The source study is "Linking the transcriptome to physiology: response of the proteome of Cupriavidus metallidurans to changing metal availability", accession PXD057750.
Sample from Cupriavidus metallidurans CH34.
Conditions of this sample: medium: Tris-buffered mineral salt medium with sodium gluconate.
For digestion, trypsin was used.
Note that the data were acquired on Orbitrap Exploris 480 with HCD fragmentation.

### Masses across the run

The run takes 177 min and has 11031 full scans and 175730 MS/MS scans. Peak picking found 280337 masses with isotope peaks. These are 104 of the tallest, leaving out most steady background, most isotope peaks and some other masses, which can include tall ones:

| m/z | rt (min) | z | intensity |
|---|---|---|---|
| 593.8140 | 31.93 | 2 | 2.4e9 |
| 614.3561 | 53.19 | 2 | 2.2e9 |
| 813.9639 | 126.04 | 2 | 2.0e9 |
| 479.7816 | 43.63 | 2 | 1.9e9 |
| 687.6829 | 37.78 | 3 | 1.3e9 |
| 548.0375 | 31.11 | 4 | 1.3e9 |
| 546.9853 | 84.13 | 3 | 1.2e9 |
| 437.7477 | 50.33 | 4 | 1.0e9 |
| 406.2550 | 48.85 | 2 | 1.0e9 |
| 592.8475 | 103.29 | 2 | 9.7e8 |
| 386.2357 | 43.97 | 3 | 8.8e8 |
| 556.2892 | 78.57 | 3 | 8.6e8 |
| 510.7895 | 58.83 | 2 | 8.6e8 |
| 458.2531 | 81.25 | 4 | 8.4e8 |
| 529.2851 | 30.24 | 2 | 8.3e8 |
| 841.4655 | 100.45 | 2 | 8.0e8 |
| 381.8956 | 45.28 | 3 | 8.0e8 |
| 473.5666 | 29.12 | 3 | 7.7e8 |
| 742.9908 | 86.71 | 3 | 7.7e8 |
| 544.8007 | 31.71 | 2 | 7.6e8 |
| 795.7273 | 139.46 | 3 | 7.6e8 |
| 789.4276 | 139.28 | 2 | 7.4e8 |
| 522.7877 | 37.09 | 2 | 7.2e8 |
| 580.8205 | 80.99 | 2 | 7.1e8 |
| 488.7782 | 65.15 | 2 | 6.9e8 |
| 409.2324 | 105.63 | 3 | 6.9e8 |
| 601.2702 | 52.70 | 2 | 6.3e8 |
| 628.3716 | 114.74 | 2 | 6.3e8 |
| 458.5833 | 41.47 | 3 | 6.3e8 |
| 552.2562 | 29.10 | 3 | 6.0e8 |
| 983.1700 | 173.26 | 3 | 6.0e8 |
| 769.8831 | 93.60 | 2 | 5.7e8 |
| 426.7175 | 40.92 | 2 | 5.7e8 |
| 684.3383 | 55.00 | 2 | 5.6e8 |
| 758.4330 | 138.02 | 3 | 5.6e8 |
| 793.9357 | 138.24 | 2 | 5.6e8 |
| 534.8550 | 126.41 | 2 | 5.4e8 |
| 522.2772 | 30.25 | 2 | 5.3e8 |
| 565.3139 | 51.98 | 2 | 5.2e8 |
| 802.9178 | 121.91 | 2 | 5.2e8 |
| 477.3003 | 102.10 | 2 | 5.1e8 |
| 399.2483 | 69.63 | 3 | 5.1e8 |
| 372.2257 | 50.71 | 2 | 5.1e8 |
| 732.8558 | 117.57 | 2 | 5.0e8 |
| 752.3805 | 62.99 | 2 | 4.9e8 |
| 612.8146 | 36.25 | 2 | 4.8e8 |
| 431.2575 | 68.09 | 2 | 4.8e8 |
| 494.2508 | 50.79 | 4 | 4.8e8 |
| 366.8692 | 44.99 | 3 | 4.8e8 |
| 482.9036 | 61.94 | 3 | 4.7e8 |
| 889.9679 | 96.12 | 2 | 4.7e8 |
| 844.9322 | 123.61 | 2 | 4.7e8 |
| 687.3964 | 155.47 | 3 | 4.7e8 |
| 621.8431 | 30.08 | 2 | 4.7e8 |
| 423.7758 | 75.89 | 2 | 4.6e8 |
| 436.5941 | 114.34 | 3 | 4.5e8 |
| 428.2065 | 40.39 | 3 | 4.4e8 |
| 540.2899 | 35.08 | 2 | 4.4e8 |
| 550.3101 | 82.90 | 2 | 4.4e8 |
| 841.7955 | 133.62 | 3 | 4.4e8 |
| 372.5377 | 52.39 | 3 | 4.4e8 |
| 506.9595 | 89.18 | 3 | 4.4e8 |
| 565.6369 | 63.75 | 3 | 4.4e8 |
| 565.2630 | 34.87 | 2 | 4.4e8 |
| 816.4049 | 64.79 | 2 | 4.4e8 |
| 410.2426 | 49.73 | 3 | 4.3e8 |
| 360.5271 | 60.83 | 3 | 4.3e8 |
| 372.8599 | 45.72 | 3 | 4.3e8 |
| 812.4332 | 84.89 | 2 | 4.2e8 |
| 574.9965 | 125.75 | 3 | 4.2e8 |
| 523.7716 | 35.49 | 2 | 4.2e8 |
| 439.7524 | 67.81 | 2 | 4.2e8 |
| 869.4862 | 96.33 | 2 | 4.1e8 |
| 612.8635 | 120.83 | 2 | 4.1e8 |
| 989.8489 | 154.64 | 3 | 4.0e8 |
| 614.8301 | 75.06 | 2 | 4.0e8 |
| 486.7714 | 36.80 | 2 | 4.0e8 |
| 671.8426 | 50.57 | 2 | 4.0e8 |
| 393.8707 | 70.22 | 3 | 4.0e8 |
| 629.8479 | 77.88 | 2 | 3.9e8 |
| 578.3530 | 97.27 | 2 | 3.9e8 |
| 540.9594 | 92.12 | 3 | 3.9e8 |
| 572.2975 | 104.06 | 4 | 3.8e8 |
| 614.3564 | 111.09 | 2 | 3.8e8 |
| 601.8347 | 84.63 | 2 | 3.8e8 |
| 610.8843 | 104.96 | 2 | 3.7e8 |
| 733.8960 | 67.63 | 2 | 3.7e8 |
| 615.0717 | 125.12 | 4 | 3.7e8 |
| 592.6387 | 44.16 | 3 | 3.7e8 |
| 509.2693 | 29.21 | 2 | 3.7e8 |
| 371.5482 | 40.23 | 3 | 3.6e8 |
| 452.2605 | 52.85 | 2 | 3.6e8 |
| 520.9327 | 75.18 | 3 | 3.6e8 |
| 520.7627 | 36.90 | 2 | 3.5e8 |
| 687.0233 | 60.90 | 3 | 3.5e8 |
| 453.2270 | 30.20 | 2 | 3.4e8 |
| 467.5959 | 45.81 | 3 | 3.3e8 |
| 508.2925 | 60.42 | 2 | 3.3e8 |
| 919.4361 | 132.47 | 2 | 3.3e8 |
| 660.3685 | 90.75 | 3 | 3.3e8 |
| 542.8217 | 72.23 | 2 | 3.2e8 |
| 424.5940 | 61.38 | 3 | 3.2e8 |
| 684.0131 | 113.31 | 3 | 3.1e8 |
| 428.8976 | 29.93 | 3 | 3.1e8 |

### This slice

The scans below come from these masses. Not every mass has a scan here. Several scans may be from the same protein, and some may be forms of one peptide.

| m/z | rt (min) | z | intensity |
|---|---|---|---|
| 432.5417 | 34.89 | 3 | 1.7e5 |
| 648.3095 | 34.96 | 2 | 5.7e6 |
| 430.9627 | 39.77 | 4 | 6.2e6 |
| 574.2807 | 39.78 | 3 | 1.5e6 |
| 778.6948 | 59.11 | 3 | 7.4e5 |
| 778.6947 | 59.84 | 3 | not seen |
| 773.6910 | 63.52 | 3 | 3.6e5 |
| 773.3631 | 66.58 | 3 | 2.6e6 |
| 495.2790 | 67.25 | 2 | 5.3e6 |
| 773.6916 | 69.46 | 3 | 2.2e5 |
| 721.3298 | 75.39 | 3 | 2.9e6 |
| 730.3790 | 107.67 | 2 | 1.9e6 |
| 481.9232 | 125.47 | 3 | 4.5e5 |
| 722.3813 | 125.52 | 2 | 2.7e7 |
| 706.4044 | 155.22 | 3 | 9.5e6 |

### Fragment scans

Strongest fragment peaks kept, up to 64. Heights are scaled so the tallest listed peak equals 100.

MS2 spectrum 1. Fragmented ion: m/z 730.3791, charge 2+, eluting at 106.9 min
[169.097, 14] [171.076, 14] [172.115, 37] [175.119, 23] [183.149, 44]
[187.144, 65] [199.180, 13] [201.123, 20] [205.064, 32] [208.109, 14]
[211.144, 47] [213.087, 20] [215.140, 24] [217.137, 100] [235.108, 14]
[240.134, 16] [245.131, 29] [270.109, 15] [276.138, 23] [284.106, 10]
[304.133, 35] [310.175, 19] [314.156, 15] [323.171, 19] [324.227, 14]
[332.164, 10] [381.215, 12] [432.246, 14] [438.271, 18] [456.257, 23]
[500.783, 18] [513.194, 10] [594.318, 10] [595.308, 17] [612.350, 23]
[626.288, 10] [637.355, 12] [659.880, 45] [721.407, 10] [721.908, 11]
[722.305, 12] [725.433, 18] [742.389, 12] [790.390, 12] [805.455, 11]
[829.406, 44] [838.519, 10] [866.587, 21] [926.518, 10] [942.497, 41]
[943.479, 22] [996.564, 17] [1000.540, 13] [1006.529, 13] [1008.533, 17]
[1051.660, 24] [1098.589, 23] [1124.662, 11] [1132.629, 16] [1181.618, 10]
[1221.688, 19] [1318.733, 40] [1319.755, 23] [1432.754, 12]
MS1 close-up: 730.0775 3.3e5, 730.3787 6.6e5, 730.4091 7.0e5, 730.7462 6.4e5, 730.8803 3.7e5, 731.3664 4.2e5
Peptide call: TLM[Oxidation]GVISFYDVAK
Conf.: firm
Runners-up: none close
Fragment ions:
| m/z | ion |
|---|---|
| 187.14 | a2 |
| 829.41 | y7 |
| 942.50 | y8 |
| 215.14 | b2 |
| 1098.59 | y10 |
| 201.12 | y2-NH3 |
| 595.31 | y5 |
| 432.25 | y4 |
| 742.39 | y6 |
| 1181.62 | y11-CH4SO |

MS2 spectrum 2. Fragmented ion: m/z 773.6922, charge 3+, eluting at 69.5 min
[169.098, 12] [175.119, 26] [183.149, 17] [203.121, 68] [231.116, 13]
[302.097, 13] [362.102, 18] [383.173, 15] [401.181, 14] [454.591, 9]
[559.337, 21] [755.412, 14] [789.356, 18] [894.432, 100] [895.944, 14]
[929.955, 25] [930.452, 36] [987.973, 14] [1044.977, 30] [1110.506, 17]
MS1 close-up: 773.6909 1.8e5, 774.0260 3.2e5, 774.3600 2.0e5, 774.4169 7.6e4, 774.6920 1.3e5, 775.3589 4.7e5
Peptide call: VMDDAPLTC[Carbamidomethyl]TPETDVN[Deamidated]EVRR
Conf.: fair
Runners-up: none close
Fragment ions:
| m/z | ion |
|---|---|
| 894.43 | y15++ |
| 203.12 | a2 |
| 930.45 | y16++ iso1 |
| 1044.98 | y18++ |
| 175.12 | y1 |
| 929.96 | y16++ |
| 559.34 | y4 |
| 789.36 | y13++ |
| 362.10 | internal-MDD |
| 1110.51 | y19++ |
| 755.41 | y6-H2O |
| 231.12 | b2 |
| 302.10 | internal-DDA |
| 169.10 | internal-AP |

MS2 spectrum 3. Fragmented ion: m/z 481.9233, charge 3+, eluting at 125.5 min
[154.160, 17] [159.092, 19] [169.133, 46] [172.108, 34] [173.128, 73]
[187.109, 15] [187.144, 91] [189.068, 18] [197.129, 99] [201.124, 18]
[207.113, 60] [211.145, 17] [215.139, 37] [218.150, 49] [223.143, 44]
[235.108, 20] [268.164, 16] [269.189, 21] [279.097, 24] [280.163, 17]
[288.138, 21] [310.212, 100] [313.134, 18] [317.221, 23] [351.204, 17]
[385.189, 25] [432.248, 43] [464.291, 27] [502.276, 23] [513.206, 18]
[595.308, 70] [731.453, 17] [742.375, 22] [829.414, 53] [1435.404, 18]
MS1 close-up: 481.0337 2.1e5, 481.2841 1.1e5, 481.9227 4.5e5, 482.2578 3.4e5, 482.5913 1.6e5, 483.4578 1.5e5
Compared with scan 1, the neutral mass is about 16.00 Da lighter. The peaks in common include that scan's b2, y4, y5, y6 and y7.
Peptide call: TLMGVISFYDVAK
Conf.: firm
Runners-up: none close
Fragment ions:
| m/z | ion |
|---|---|
| 197.13 | b2-H2O |
| 187.14 | a2 |
| 595.31 | y5 |
| 207.11 | internal-SF-CO |
| 829.41 | y7 |
| 218.15 | y2 |
| 432.25 | y4 |
| 215.14 | b2 |
| 385.19 | b4-H2O |
| 279.10 | internal-YD |
| 317.22 | y3 |
| 502.28 | b5 |
| 742.38 | y6 |
| 288.14 | internal-MGV |
| 235.11 | internal-SF |
| 201.12 | y2-NH3 |

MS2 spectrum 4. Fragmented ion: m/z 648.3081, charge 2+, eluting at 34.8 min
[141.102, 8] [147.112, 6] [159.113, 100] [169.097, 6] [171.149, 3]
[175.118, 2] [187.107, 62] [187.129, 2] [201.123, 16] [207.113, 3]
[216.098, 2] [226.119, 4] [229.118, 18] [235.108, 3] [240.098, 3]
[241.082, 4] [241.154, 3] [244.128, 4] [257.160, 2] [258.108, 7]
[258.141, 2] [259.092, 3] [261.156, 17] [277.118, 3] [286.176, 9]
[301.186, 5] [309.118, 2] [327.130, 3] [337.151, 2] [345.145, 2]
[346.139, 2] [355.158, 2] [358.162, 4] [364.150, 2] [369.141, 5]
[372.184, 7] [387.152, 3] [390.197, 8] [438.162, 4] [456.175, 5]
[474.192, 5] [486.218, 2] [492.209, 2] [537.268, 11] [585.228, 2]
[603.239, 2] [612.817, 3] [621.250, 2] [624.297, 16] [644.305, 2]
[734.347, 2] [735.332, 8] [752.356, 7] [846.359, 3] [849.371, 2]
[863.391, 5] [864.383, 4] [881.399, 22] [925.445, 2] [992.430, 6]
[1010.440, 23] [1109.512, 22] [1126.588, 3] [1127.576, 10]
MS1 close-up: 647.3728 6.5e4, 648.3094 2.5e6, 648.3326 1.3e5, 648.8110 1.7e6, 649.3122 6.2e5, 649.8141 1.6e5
Peptide call: SVVEEQSFENK
Conf.: firm
Runners-up: none close
Fragment ions:
| m/z | ion |
|---|---|
| 159.11 | a2 |
| 187.11 | b2 |
| 1010.44 | y8 |
| 1109.51 | y9 |
| 881.40 | y7 |
| 229.12 | internal-VE |
| 261.16 | y2 |
| 624.30 | y5 |
| 201.12 | internal-VE-CO |
| 537.27 | y4 |
| 286.18 | b3 |
| 390.20 | y3 |
| 735.33 | y6-NH3 |
| 752.36 | y6 |
| 258.11 | internal-EQ |
| 372.18 | y3-H2O |
| 992.43 | y8-H2O |
| 147.11 | y1 |
| 169.10 | b2-H2O |
| 369.14 | internal-EEQ-H2O |
| 863.39 | y7-H2O |
| 244.13 | y2-NH3 |
| 358.16 | internal-VEE |
| 241.08 | internal-EE-H2O |
| 235.11 | internal-SF |
| 259.09 | internal-EE |
| 387.15 | internal-EEQ |
| 277.12 | internal-FE |
| 240.10 | internal-EQ-H2O |
| 207.11 | internal-SF-CO |
| 346.14 | internal-SFE-H2O |
| 734.35 | y6-H2O |
| 364.15 | internal-SFE |
| 492.21 | internal-EQSF |
| 486.22 | internal-VEEQ |
| 216.10 | internal-QS |

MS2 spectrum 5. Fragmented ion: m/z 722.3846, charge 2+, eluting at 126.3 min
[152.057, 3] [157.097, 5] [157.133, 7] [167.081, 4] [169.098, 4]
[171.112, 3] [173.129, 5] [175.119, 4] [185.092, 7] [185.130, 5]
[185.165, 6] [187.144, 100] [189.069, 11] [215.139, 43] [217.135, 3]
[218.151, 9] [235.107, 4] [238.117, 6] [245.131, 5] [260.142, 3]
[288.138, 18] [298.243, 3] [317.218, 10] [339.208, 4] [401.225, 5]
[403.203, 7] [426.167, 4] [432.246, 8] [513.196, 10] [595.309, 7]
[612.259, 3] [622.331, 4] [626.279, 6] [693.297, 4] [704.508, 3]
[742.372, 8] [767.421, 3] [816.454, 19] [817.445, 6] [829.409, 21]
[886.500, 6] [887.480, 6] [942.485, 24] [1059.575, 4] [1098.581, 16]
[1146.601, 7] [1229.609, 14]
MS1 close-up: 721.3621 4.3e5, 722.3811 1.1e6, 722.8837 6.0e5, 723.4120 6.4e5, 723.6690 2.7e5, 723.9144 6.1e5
Same neutral mass as scan 3, at another charge. Recurring here: that scan's b2, y2, y3, y4, y5, y6 and y7.
Peptide call: TLMGVISFYDVAK
Conf.: firm
Runners-up: none close
Fragment ions:
| m/z | ion |
|---|---|
| 187.14 | a2 |
| 215.14 | b2 |
| 942.49 | y8 |
| 829.41 | y7 |
| 288.14 | internal-MGV |
| 1098.58 | y10 |
| 1229.61 | y11 |
| 189.07 | internal-MG |
| 317.22 | y3 |
| 513.20 | internal-SFYD |
| 218.15 | y2 |
| 432.25 | y4 |
| 742.37 | y6 |
| 403.20 | b4 |
| 595.31 | y5 |
| 157.10 | internal-GV |
| 245.13 | internal-LM |
| 426.17 | internal-FYD |
| 235.11 | internal-SF |
| 217.14 | internal-LM-CO |
| 171.11 | internal-VA |

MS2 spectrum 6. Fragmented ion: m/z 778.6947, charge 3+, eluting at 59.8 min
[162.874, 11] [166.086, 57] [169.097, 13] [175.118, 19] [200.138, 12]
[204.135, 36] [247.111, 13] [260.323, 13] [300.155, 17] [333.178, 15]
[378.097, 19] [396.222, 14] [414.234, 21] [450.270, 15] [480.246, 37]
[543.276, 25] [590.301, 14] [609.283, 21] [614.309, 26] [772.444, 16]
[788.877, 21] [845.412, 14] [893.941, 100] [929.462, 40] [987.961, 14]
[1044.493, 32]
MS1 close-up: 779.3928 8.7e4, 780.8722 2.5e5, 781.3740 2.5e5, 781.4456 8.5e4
Peptide call: VM[Oxidation]DDAPLTC[Carbamidomethyl]TPETDVNEVRR
Conf.: good
Runners-up: none close
Fragment ions:
| m/z | ion |
|---|---|
| 893.94 | y15++ |
| 929.46 | y16++ |
| 1044.49 | y18++ |
| 788.88 | y13++ |
| 378.10 | internal-M[Oxidation]DD |
| 175.12 | y1 |
| 772.44 | y6 |
| 845.41 | y14++ |
| 247.11 | b2 |
| 169.10 | internal-AP |

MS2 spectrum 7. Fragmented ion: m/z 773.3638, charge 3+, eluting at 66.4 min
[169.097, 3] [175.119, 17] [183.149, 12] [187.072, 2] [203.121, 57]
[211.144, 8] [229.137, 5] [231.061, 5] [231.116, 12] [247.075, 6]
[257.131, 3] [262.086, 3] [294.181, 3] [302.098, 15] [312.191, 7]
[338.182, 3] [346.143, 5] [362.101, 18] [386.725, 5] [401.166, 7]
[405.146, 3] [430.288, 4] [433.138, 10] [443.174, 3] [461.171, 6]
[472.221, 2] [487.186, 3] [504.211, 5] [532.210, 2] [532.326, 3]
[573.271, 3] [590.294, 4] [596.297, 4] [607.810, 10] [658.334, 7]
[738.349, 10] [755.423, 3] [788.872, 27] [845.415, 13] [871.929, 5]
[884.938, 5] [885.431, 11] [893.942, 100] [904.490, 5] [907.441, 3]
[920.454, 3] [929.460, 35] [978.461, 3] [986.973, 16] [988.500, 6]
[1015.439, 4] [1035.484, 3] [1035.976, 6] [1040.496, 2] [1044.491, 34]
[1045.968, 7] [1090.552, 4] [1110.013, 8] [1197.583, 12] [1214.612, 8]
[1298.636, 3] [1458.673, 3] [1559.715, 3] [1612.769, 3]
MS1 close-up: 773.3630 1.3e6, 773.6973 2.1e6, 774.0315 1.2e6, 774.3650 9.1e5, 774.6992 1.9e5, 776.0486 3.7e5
Against scan 6, the neutral mass is about 15.99 Da lighter. Recurring here: scan 6's y1, y13++, y14++, y15++, y16++ and y18++. Shifted by that mass: scan 6's b2 to 231.12.
Peptide call: VMDDAPLTC[Carbamidomethyl]TPETDVNEVRR
Conf.: firm
Runners-up: none close
Fragment ions:
| m/z | ion |
|---|---|
| 893.94 | y15++ |
| 203.12 | a2 |
| 929.46 | y16++ |
| 1044.49 | y18++ |
| 788.87 | y13++ |
| 362.10 | internal-MDD |
| 175.12 | y1 |
| 986.97 | y17++ |
| 302.10 | internal-DDA |
| 845.42 | y14++ |
| 231.12 | b2 |
| 183.15 | internal-PL-CO |
| 1197.58 | y10-NH3 |
| 885.43 | y15-NH3++ |
| 433.14 | internal-MDDA |
| 607.81 | y10++ |
| 738.35 | y12++ |
| 211.14 | internal-PL |
| 1214.61 | y10 |
| 1110.01 | y19++ |
| 312.19 | internal-PLT |
| 658.33 | y11++ |
| 1035.98 | y18-NH3++ |
| 461.17 | b4 |
| 247.08 | internal-MD |
| 231.06 | internal-DD |
| 346.14 | b3 |
| 884.94 | y15-H2O++ |
| 504.21 | a5 |
| 386.73 | y6++ |
| 430.29 | y3 |
| 1298.64 | y11-NH3 |
| 169.10 | internal-AP |
| 1458.67 | y12-NH3 |
| 573.27 | internal-PLTC[Carbamidomethyl]T |
| 920.45 | y16-H2O++ |
| 1035.48 | y18-H2O++ |
| 1559.72 | y13-NH3 |
| 294.18 | internal-PLT-H2O |
| 262.09 | internal-TC[Carbamidomethyl] |
| 978.46 | y17-NH3++ |
| 443.17 | internal-PETD |
| 755.42 | y6-NH3 |
| 472.22 | internal-PLTC[Carbamidomethyl] |
| 532.21 | b5 |
| 187.07 | internal-DA |

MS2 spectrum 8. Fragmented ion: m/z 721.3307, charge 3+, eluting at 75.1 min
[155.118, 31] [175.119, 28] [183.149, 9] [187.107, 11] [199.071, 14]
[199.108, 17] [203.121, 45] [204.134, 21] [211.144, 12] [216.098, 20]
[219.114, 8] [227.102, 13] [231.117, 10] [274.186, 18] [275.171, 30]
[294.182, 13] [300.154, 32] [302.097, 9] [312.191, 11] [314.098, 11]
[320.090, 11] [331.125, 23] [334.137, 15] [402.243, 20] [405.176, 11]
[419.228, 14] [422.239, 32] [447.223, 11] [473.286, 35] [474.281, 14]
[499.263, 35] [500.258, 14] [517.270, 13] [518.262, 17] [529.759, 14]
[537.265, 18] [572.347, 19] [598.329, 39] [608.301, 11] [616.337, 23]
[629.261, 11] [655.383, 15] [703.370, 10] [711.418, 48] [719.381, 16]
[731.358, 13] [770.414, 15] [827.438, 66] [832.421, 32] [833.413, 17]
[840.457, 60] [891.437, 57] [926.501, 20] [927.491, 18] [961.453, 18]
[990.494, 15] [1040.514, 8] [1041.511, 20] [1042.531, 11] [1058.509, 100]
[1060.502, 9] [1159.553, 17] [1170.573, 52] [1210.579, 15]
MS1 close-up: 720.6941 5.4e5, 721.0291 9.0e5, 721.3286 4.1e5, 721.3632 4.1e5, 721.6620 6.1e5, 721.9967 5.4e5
Relative to scan 7, the neutral mass is about 156.10 Da lighter. Shared peaks include that scan's b2 and y1. Shifted by that mass, divided by the ion's charge: that scan's y3 to 274.19 (y2 here), y10 to 1058.51 (y9 here), y10++ to 529.76 (y9++ here).
Peptide call: VMDDAPLTC[Carbamidomethyl]TPETDVNEVR
Conf.: firm
Runners-up: none close
Fragment ions:
| m/z | ion |
|---|---|
| 1058.51 | y9 |
| 203.12 | a2 |
| 598.33 | y5-H2O |
| 499.26 | y4-H2O |
| 832.42 | y7 |
| 175.12 | y1 |
| 616.34 | y5 |
| 274.19 | y2 |
| 961.45 | y8 |
| 1159.55 | y10 |
| 529.76 | y9++ |
| 517.27 | y4 |
| 294.18 | internal-PLT-H2O |
| 731.36 | y6 |
| 629.26 | b6 |
| 312.19 | internal-PLT |
| 231.12 | b2 |
| 302.10 | internal-DDA |
| 1040.51 | y9-H2O |
Likely interfering peptide: LRNDVLESQDVGDM[Oxidation]VANLR [z=3] - y3 402.24, y5 572.35, y6 719.38, b7 840.46, y8 891.44, b8 927.49, b10 1170.57

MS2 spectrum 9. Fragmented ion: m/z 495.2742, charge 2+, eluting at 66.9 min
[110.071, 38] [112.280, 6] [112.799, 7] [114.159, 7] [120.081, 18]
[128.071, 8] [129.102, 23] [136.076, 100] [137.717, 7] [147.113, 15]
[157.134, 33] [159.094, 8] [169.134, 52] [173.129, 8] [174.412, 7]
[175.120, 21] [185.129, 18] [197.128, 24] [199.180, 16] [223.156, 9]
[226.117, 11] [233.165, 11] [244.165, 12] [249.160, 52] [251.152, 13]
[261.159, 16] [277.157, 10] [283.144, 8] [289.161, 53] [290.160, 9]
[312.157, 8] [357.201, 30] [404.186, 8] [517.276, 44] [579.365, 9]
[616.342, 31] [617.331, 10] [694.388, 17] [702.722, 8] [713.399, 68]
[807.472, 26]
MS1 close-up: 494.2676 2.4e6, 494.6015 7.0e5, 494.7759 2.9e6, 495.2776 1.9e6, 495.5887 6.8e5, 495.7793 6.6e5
Peptide call: YLPVLDNR
Conf.: firm
Runners-up: none close
Fragment ions:
| m/z | ion |
|---|---|
| 136.08 | Y immonium |
| 713.40 | y6 |
| 289.16 | y2 |
| 169.13 | internal-PV-CO |
| 249.16 | a2 |
| 517.28 | y4 |
| 616.34 | y5 |
| 357.20 | y6++ |
| 197.13 | internal-PV |
| 175.12 | y1 |
| 277.16 | b2 |
| 404.19 | y3 |

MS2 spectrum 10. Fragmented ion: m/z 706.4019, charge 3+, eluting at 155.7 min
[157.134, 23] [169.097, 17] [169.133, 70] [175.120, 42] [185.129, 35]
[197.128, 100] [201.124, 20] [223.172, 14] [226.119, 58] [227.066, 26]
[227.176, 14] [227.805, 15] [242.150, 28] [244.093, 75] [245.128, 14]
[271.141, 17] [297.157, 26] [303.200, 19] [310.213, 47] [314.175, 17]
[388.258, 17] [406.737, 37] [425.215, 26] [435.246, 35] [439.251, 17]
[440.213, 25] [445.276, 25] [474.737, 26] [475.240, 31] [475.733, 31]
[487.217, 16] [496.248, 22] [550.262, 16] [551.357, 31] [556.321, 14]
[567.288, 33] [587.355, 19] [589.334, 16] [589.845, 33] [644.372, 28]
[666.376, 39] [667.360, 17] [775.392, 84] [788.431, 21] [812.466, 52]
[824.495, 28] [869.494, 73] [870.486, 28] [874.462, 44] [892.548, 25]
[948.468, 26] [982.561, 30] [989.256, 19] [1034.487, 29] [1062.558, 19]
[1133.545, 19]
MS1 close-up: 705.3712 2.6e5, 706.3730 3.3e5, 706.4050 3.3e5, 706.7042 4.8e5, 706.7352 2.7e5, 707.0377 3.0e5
Peptide call: unassigned

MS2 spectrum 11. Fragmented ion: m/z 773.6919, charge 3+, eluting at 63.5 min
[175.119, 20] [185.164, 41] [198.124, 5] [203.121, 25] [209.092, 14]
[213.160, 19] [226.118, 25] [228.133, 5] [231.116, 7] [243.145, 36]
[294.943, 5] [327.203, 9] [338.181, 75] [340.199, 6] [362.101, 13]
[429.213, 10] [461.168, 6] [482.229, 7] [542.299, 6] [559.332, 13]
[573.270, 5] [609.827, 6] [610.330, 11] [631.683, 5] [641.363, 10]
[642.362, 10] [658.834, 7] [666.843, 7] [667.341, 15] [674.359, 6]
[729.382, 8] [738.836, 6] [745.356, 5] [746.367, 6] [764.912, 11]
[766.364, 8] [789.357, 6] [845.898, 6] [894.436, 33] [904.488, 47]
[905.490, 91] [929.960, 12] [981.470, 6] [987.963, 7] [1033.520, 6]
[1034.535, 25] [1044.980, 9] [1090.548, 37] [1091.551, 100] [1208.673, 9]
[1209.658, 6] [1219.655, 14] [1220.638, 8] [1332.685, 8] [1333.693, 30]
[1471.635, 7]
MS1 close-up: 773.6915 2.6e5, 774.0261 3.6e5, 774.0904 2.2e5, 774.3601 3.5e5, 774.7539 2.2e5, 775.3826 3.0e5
Against scan 7, the neutral mass is about 0.98 Da heavier. Recurring here: scan 7's b2, b4 and y1. Moved by the same mass, divided by the ion's charge: that scan's y11++ to 658.83, y12++ to 738.84, y13++ to 789.36, y14++ to 845.90, y15++ to 894.44.
Peptide call: VMDDAPLTC[Carbamidomethyl]TPETDVN[Deamidated]EVRR
Conf.: firm
Runners-up: none close
Fragment ions:
| m/z | ion |
|---|---|
| 894.44 | y15++ |
| 203.12 | a2 |
| 175.12 | y1 |
| 559.33 | y4 |
| 929.96 | y16++ |
| 1044.98 | y18++ |
| 231.12 | b2 |
| 658.83 | y11++ |
| 738.84 | y12++ |
| 789.36 | y13++ |
| 845.90 | y14++ |
| 461.17 | b4 |
| 542.30 | y4-NH3 |
| 674.36 | y5 |

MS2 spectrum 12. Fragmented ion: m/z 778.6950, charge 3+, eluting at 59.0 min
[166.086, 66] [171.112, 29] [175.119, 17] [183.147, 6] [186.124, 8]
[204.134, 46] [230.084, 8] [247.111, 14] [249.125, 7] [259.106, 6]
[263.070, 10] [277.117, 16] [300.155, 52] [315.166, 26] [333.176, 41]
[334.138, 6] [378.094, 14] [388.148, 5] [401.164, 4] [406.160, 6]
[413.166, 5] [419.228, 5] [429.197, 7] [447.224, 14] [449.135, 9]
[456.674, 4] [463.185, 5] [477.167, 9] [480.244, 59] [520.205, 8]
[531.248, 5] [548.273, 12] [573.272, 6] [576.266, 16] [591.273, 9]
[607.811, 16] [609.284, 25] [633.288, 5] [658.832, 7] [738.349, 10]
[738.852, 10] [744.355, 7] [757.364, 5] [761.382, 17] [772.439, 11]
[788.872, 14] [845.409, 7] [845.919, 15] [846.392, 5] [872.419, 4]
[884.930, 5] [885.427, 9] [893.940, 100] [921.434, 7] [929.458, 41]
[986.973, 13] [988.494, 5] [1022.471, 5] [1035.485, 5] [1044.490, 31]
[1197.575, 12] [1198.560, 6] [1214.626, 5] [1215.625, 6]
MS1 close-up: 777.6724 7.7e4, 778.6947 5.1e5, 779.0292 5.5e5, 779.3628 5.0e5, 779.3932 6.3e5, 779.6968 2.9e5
The same precursor as scan 6. Recurring here: scan 6's b2, y1, y6, y13++, y14++, y15++, y16++ and y18++.
Peptide call: VM[Oxidation]DDAPLTC[Carbamidomethyl]TPETDVNEVRR
Conf.: firm
Runners-up: none close
Fragment ions:
| m/z | ion |
|---|---|
| 893.94 | y15++ |
| 929.46 | y16++ |
| 1044.49 | y18++ |
| 175.12 | y1 |
| 607.81 | y10++ |
| 247.11 | b2 |
| 788.87 | y13++ |
| 378.09 | internal-M[Oxidation]DD |
| 986.97 | y17++ |
| 1197.58 | y10-NH3 |
| 772.44 | y6 |
| 738.85 | y12++ iso1 |
| 738.35 | y12++ |
| 449.14 | internal-M[Oxidation]DDA |
| 885.43 | y15-NH3++ |
| 477.17 | b4 |
| 845.41 | y14++ |
| 429.20 | internal-TPET |
| 573.27 | internal-PLTC[Carbamidomethyl]T |
| 1035.49 | y18-H2O++ |
| 884.93 | y15-H2O++ |
| 757.36 | precursor-CH4SO+++ |
| 413.17 | b4-CH4SO |

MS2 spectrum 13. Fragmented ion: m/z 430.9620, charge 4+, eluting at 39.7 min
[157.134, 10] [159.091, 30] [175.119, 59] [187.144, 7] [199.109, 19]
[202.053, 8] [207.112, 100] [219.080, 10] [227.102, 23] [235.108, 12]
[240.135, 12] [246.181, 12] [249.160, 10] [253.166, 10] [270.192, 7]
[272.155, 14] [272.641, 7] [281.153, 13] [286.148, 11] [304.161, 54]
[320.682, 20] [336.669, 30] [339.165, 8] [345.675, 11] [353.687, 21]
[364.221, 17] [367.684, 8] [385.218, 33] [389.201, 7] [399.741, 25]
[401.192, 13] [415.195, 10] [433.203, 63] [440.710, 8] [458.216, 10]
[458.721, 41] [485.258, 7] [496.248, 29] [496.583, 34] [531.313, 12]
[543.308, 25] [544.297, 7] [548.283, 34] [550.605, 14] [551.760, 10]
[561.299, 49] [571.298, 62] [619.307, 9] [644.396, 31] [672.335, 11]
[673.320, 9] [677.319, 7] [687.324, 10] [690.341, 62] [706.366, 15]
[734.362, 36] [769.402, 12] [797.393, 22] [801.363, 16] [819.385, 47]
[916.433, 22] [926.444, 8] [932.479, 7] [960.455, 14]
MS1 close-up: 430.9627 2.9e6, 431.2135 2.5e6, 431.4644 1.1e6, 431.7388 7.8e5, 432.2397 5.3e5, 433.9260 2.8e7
Peptide call: AYIRDWPEEKEER
Conf.: firm
Runners-up: none close
Fragment ions:
| m/z | ion |
|---|---|
| 207.11 | a2 |
| 433.20 | y3 |
| 571.30 | internal-IRDW |
| 690.34 | y5 |
| 175.12 | y1 |
| 304.16 | y2 |
| 561.30 | y4 |
| 819.39 | y6 |
| 458.72 | y7++ |
| 548.28 | internal-YIRD |
| 496.58 | y11+++ iso1 |
| 385.22 | internal-IRD |
| 159.09 | W immonium |
| 336.67 | y5-H2O++ |
| 496.25 | y11+++ |
| 227.10 | internal-PE |
| 916.43 | y7 |
| 199.11 | internal-PE-CO |
| 550.61 | y12+++ |
| 281.15 | y4++ |
| 401.19 | y6-H2O++ |
| 235.11 | b2 |
| 672.34 | y5-H2O |
| 286.15 | y2-H2O |
| 345.68 | y5++ |
| 687.32 | y10++ |
| 458.22 | internal-RDW |
| 415.20 | y3-H2O |
| 551.76 | y8++ |
| 673.32 | y5-NH3 |
| 270.19 | internal-IR |
| 272.64 | y4-NH3++ |

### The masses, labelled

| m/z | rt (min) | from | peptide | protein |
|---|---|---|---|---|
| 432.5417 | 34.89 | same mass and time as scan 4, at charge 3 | SVVEEQSFENK | CBS domain-containing protein (Q1LPA5) |
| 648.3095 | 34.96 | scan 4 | SVVEEQSFENK | CBS domain-containing protein (Q1LPA5) |
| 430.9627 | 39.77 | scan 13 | AYIRDWPEEKEER | CBS domain-containing protein (Q1LPA5) |
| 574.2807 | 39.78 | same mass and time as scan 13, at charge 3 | AYIRDWPEEKEER | CBS domain-containing protein (Q1LPA5) |
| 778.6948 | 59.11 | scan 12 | VM[Oxidation]DDAPLTC[Carbamidomethyl]TPETDVNEVRR | CBS domain-containing protein (Q1LPA5) |
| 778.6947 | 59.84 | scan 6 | VM[Oxidation]DDAPLTC[Carbamidomethyl]TPETDVNEVRR | CBS domain-containing protein (Q1LPA5) |
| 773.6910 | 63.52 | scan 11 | VMDDAPLTC[Carbamidomethyl]TPETDVN[Deamidated]EVRR | CBS domain-containing protein (Q1LPA5) |
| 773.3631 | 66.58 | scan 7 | VMDDAPLTC[Carbamidomethyl]TPETDVNEVRR | CBS domain-containing protein (Q1LPA5) |
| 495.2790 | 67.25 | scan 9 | YLPVLDNR | CBS domain-containing protein (Q1LPA5) |
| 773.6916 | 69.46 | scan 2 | VMDDAPLTC[Carbamidomethyl]TPETDVN[Deamidated]EVRR (uncertain) | CBS domain-containing protein (Q1LPA5), if the peptide is right |
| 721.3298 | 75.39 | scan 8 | VMDDAPLTC[Carbamidomethyl]TPETDVNEVR | CBS domain-containing protein (Q1LPA5) |
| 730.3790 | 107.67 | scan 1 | TLM[Oxidation]GVISFYDVAK | CBS domain-containing protein (Q1LPA5) |
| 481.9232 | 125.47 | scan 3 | TLMGVISFYDVAK | CBS domain-containing protein (Q1LPA5) |
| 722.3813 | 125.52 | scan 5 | TLMGVISFYDVAK | CBS domain-containing protein (Q1LPA5) |
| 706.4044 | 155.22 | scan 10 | no label | - |

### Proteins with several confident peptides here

- Scans 1, 3, 4, 5, 6, 7, 8, 9, 11, 12 and 13: 6 peptides of CBS domain-containing protein (Rmet_1135, Q1LPA5). These scans cover residues 74-93, 102-133 and 137-149 of its 151 residues. Scan 2 may belong here too.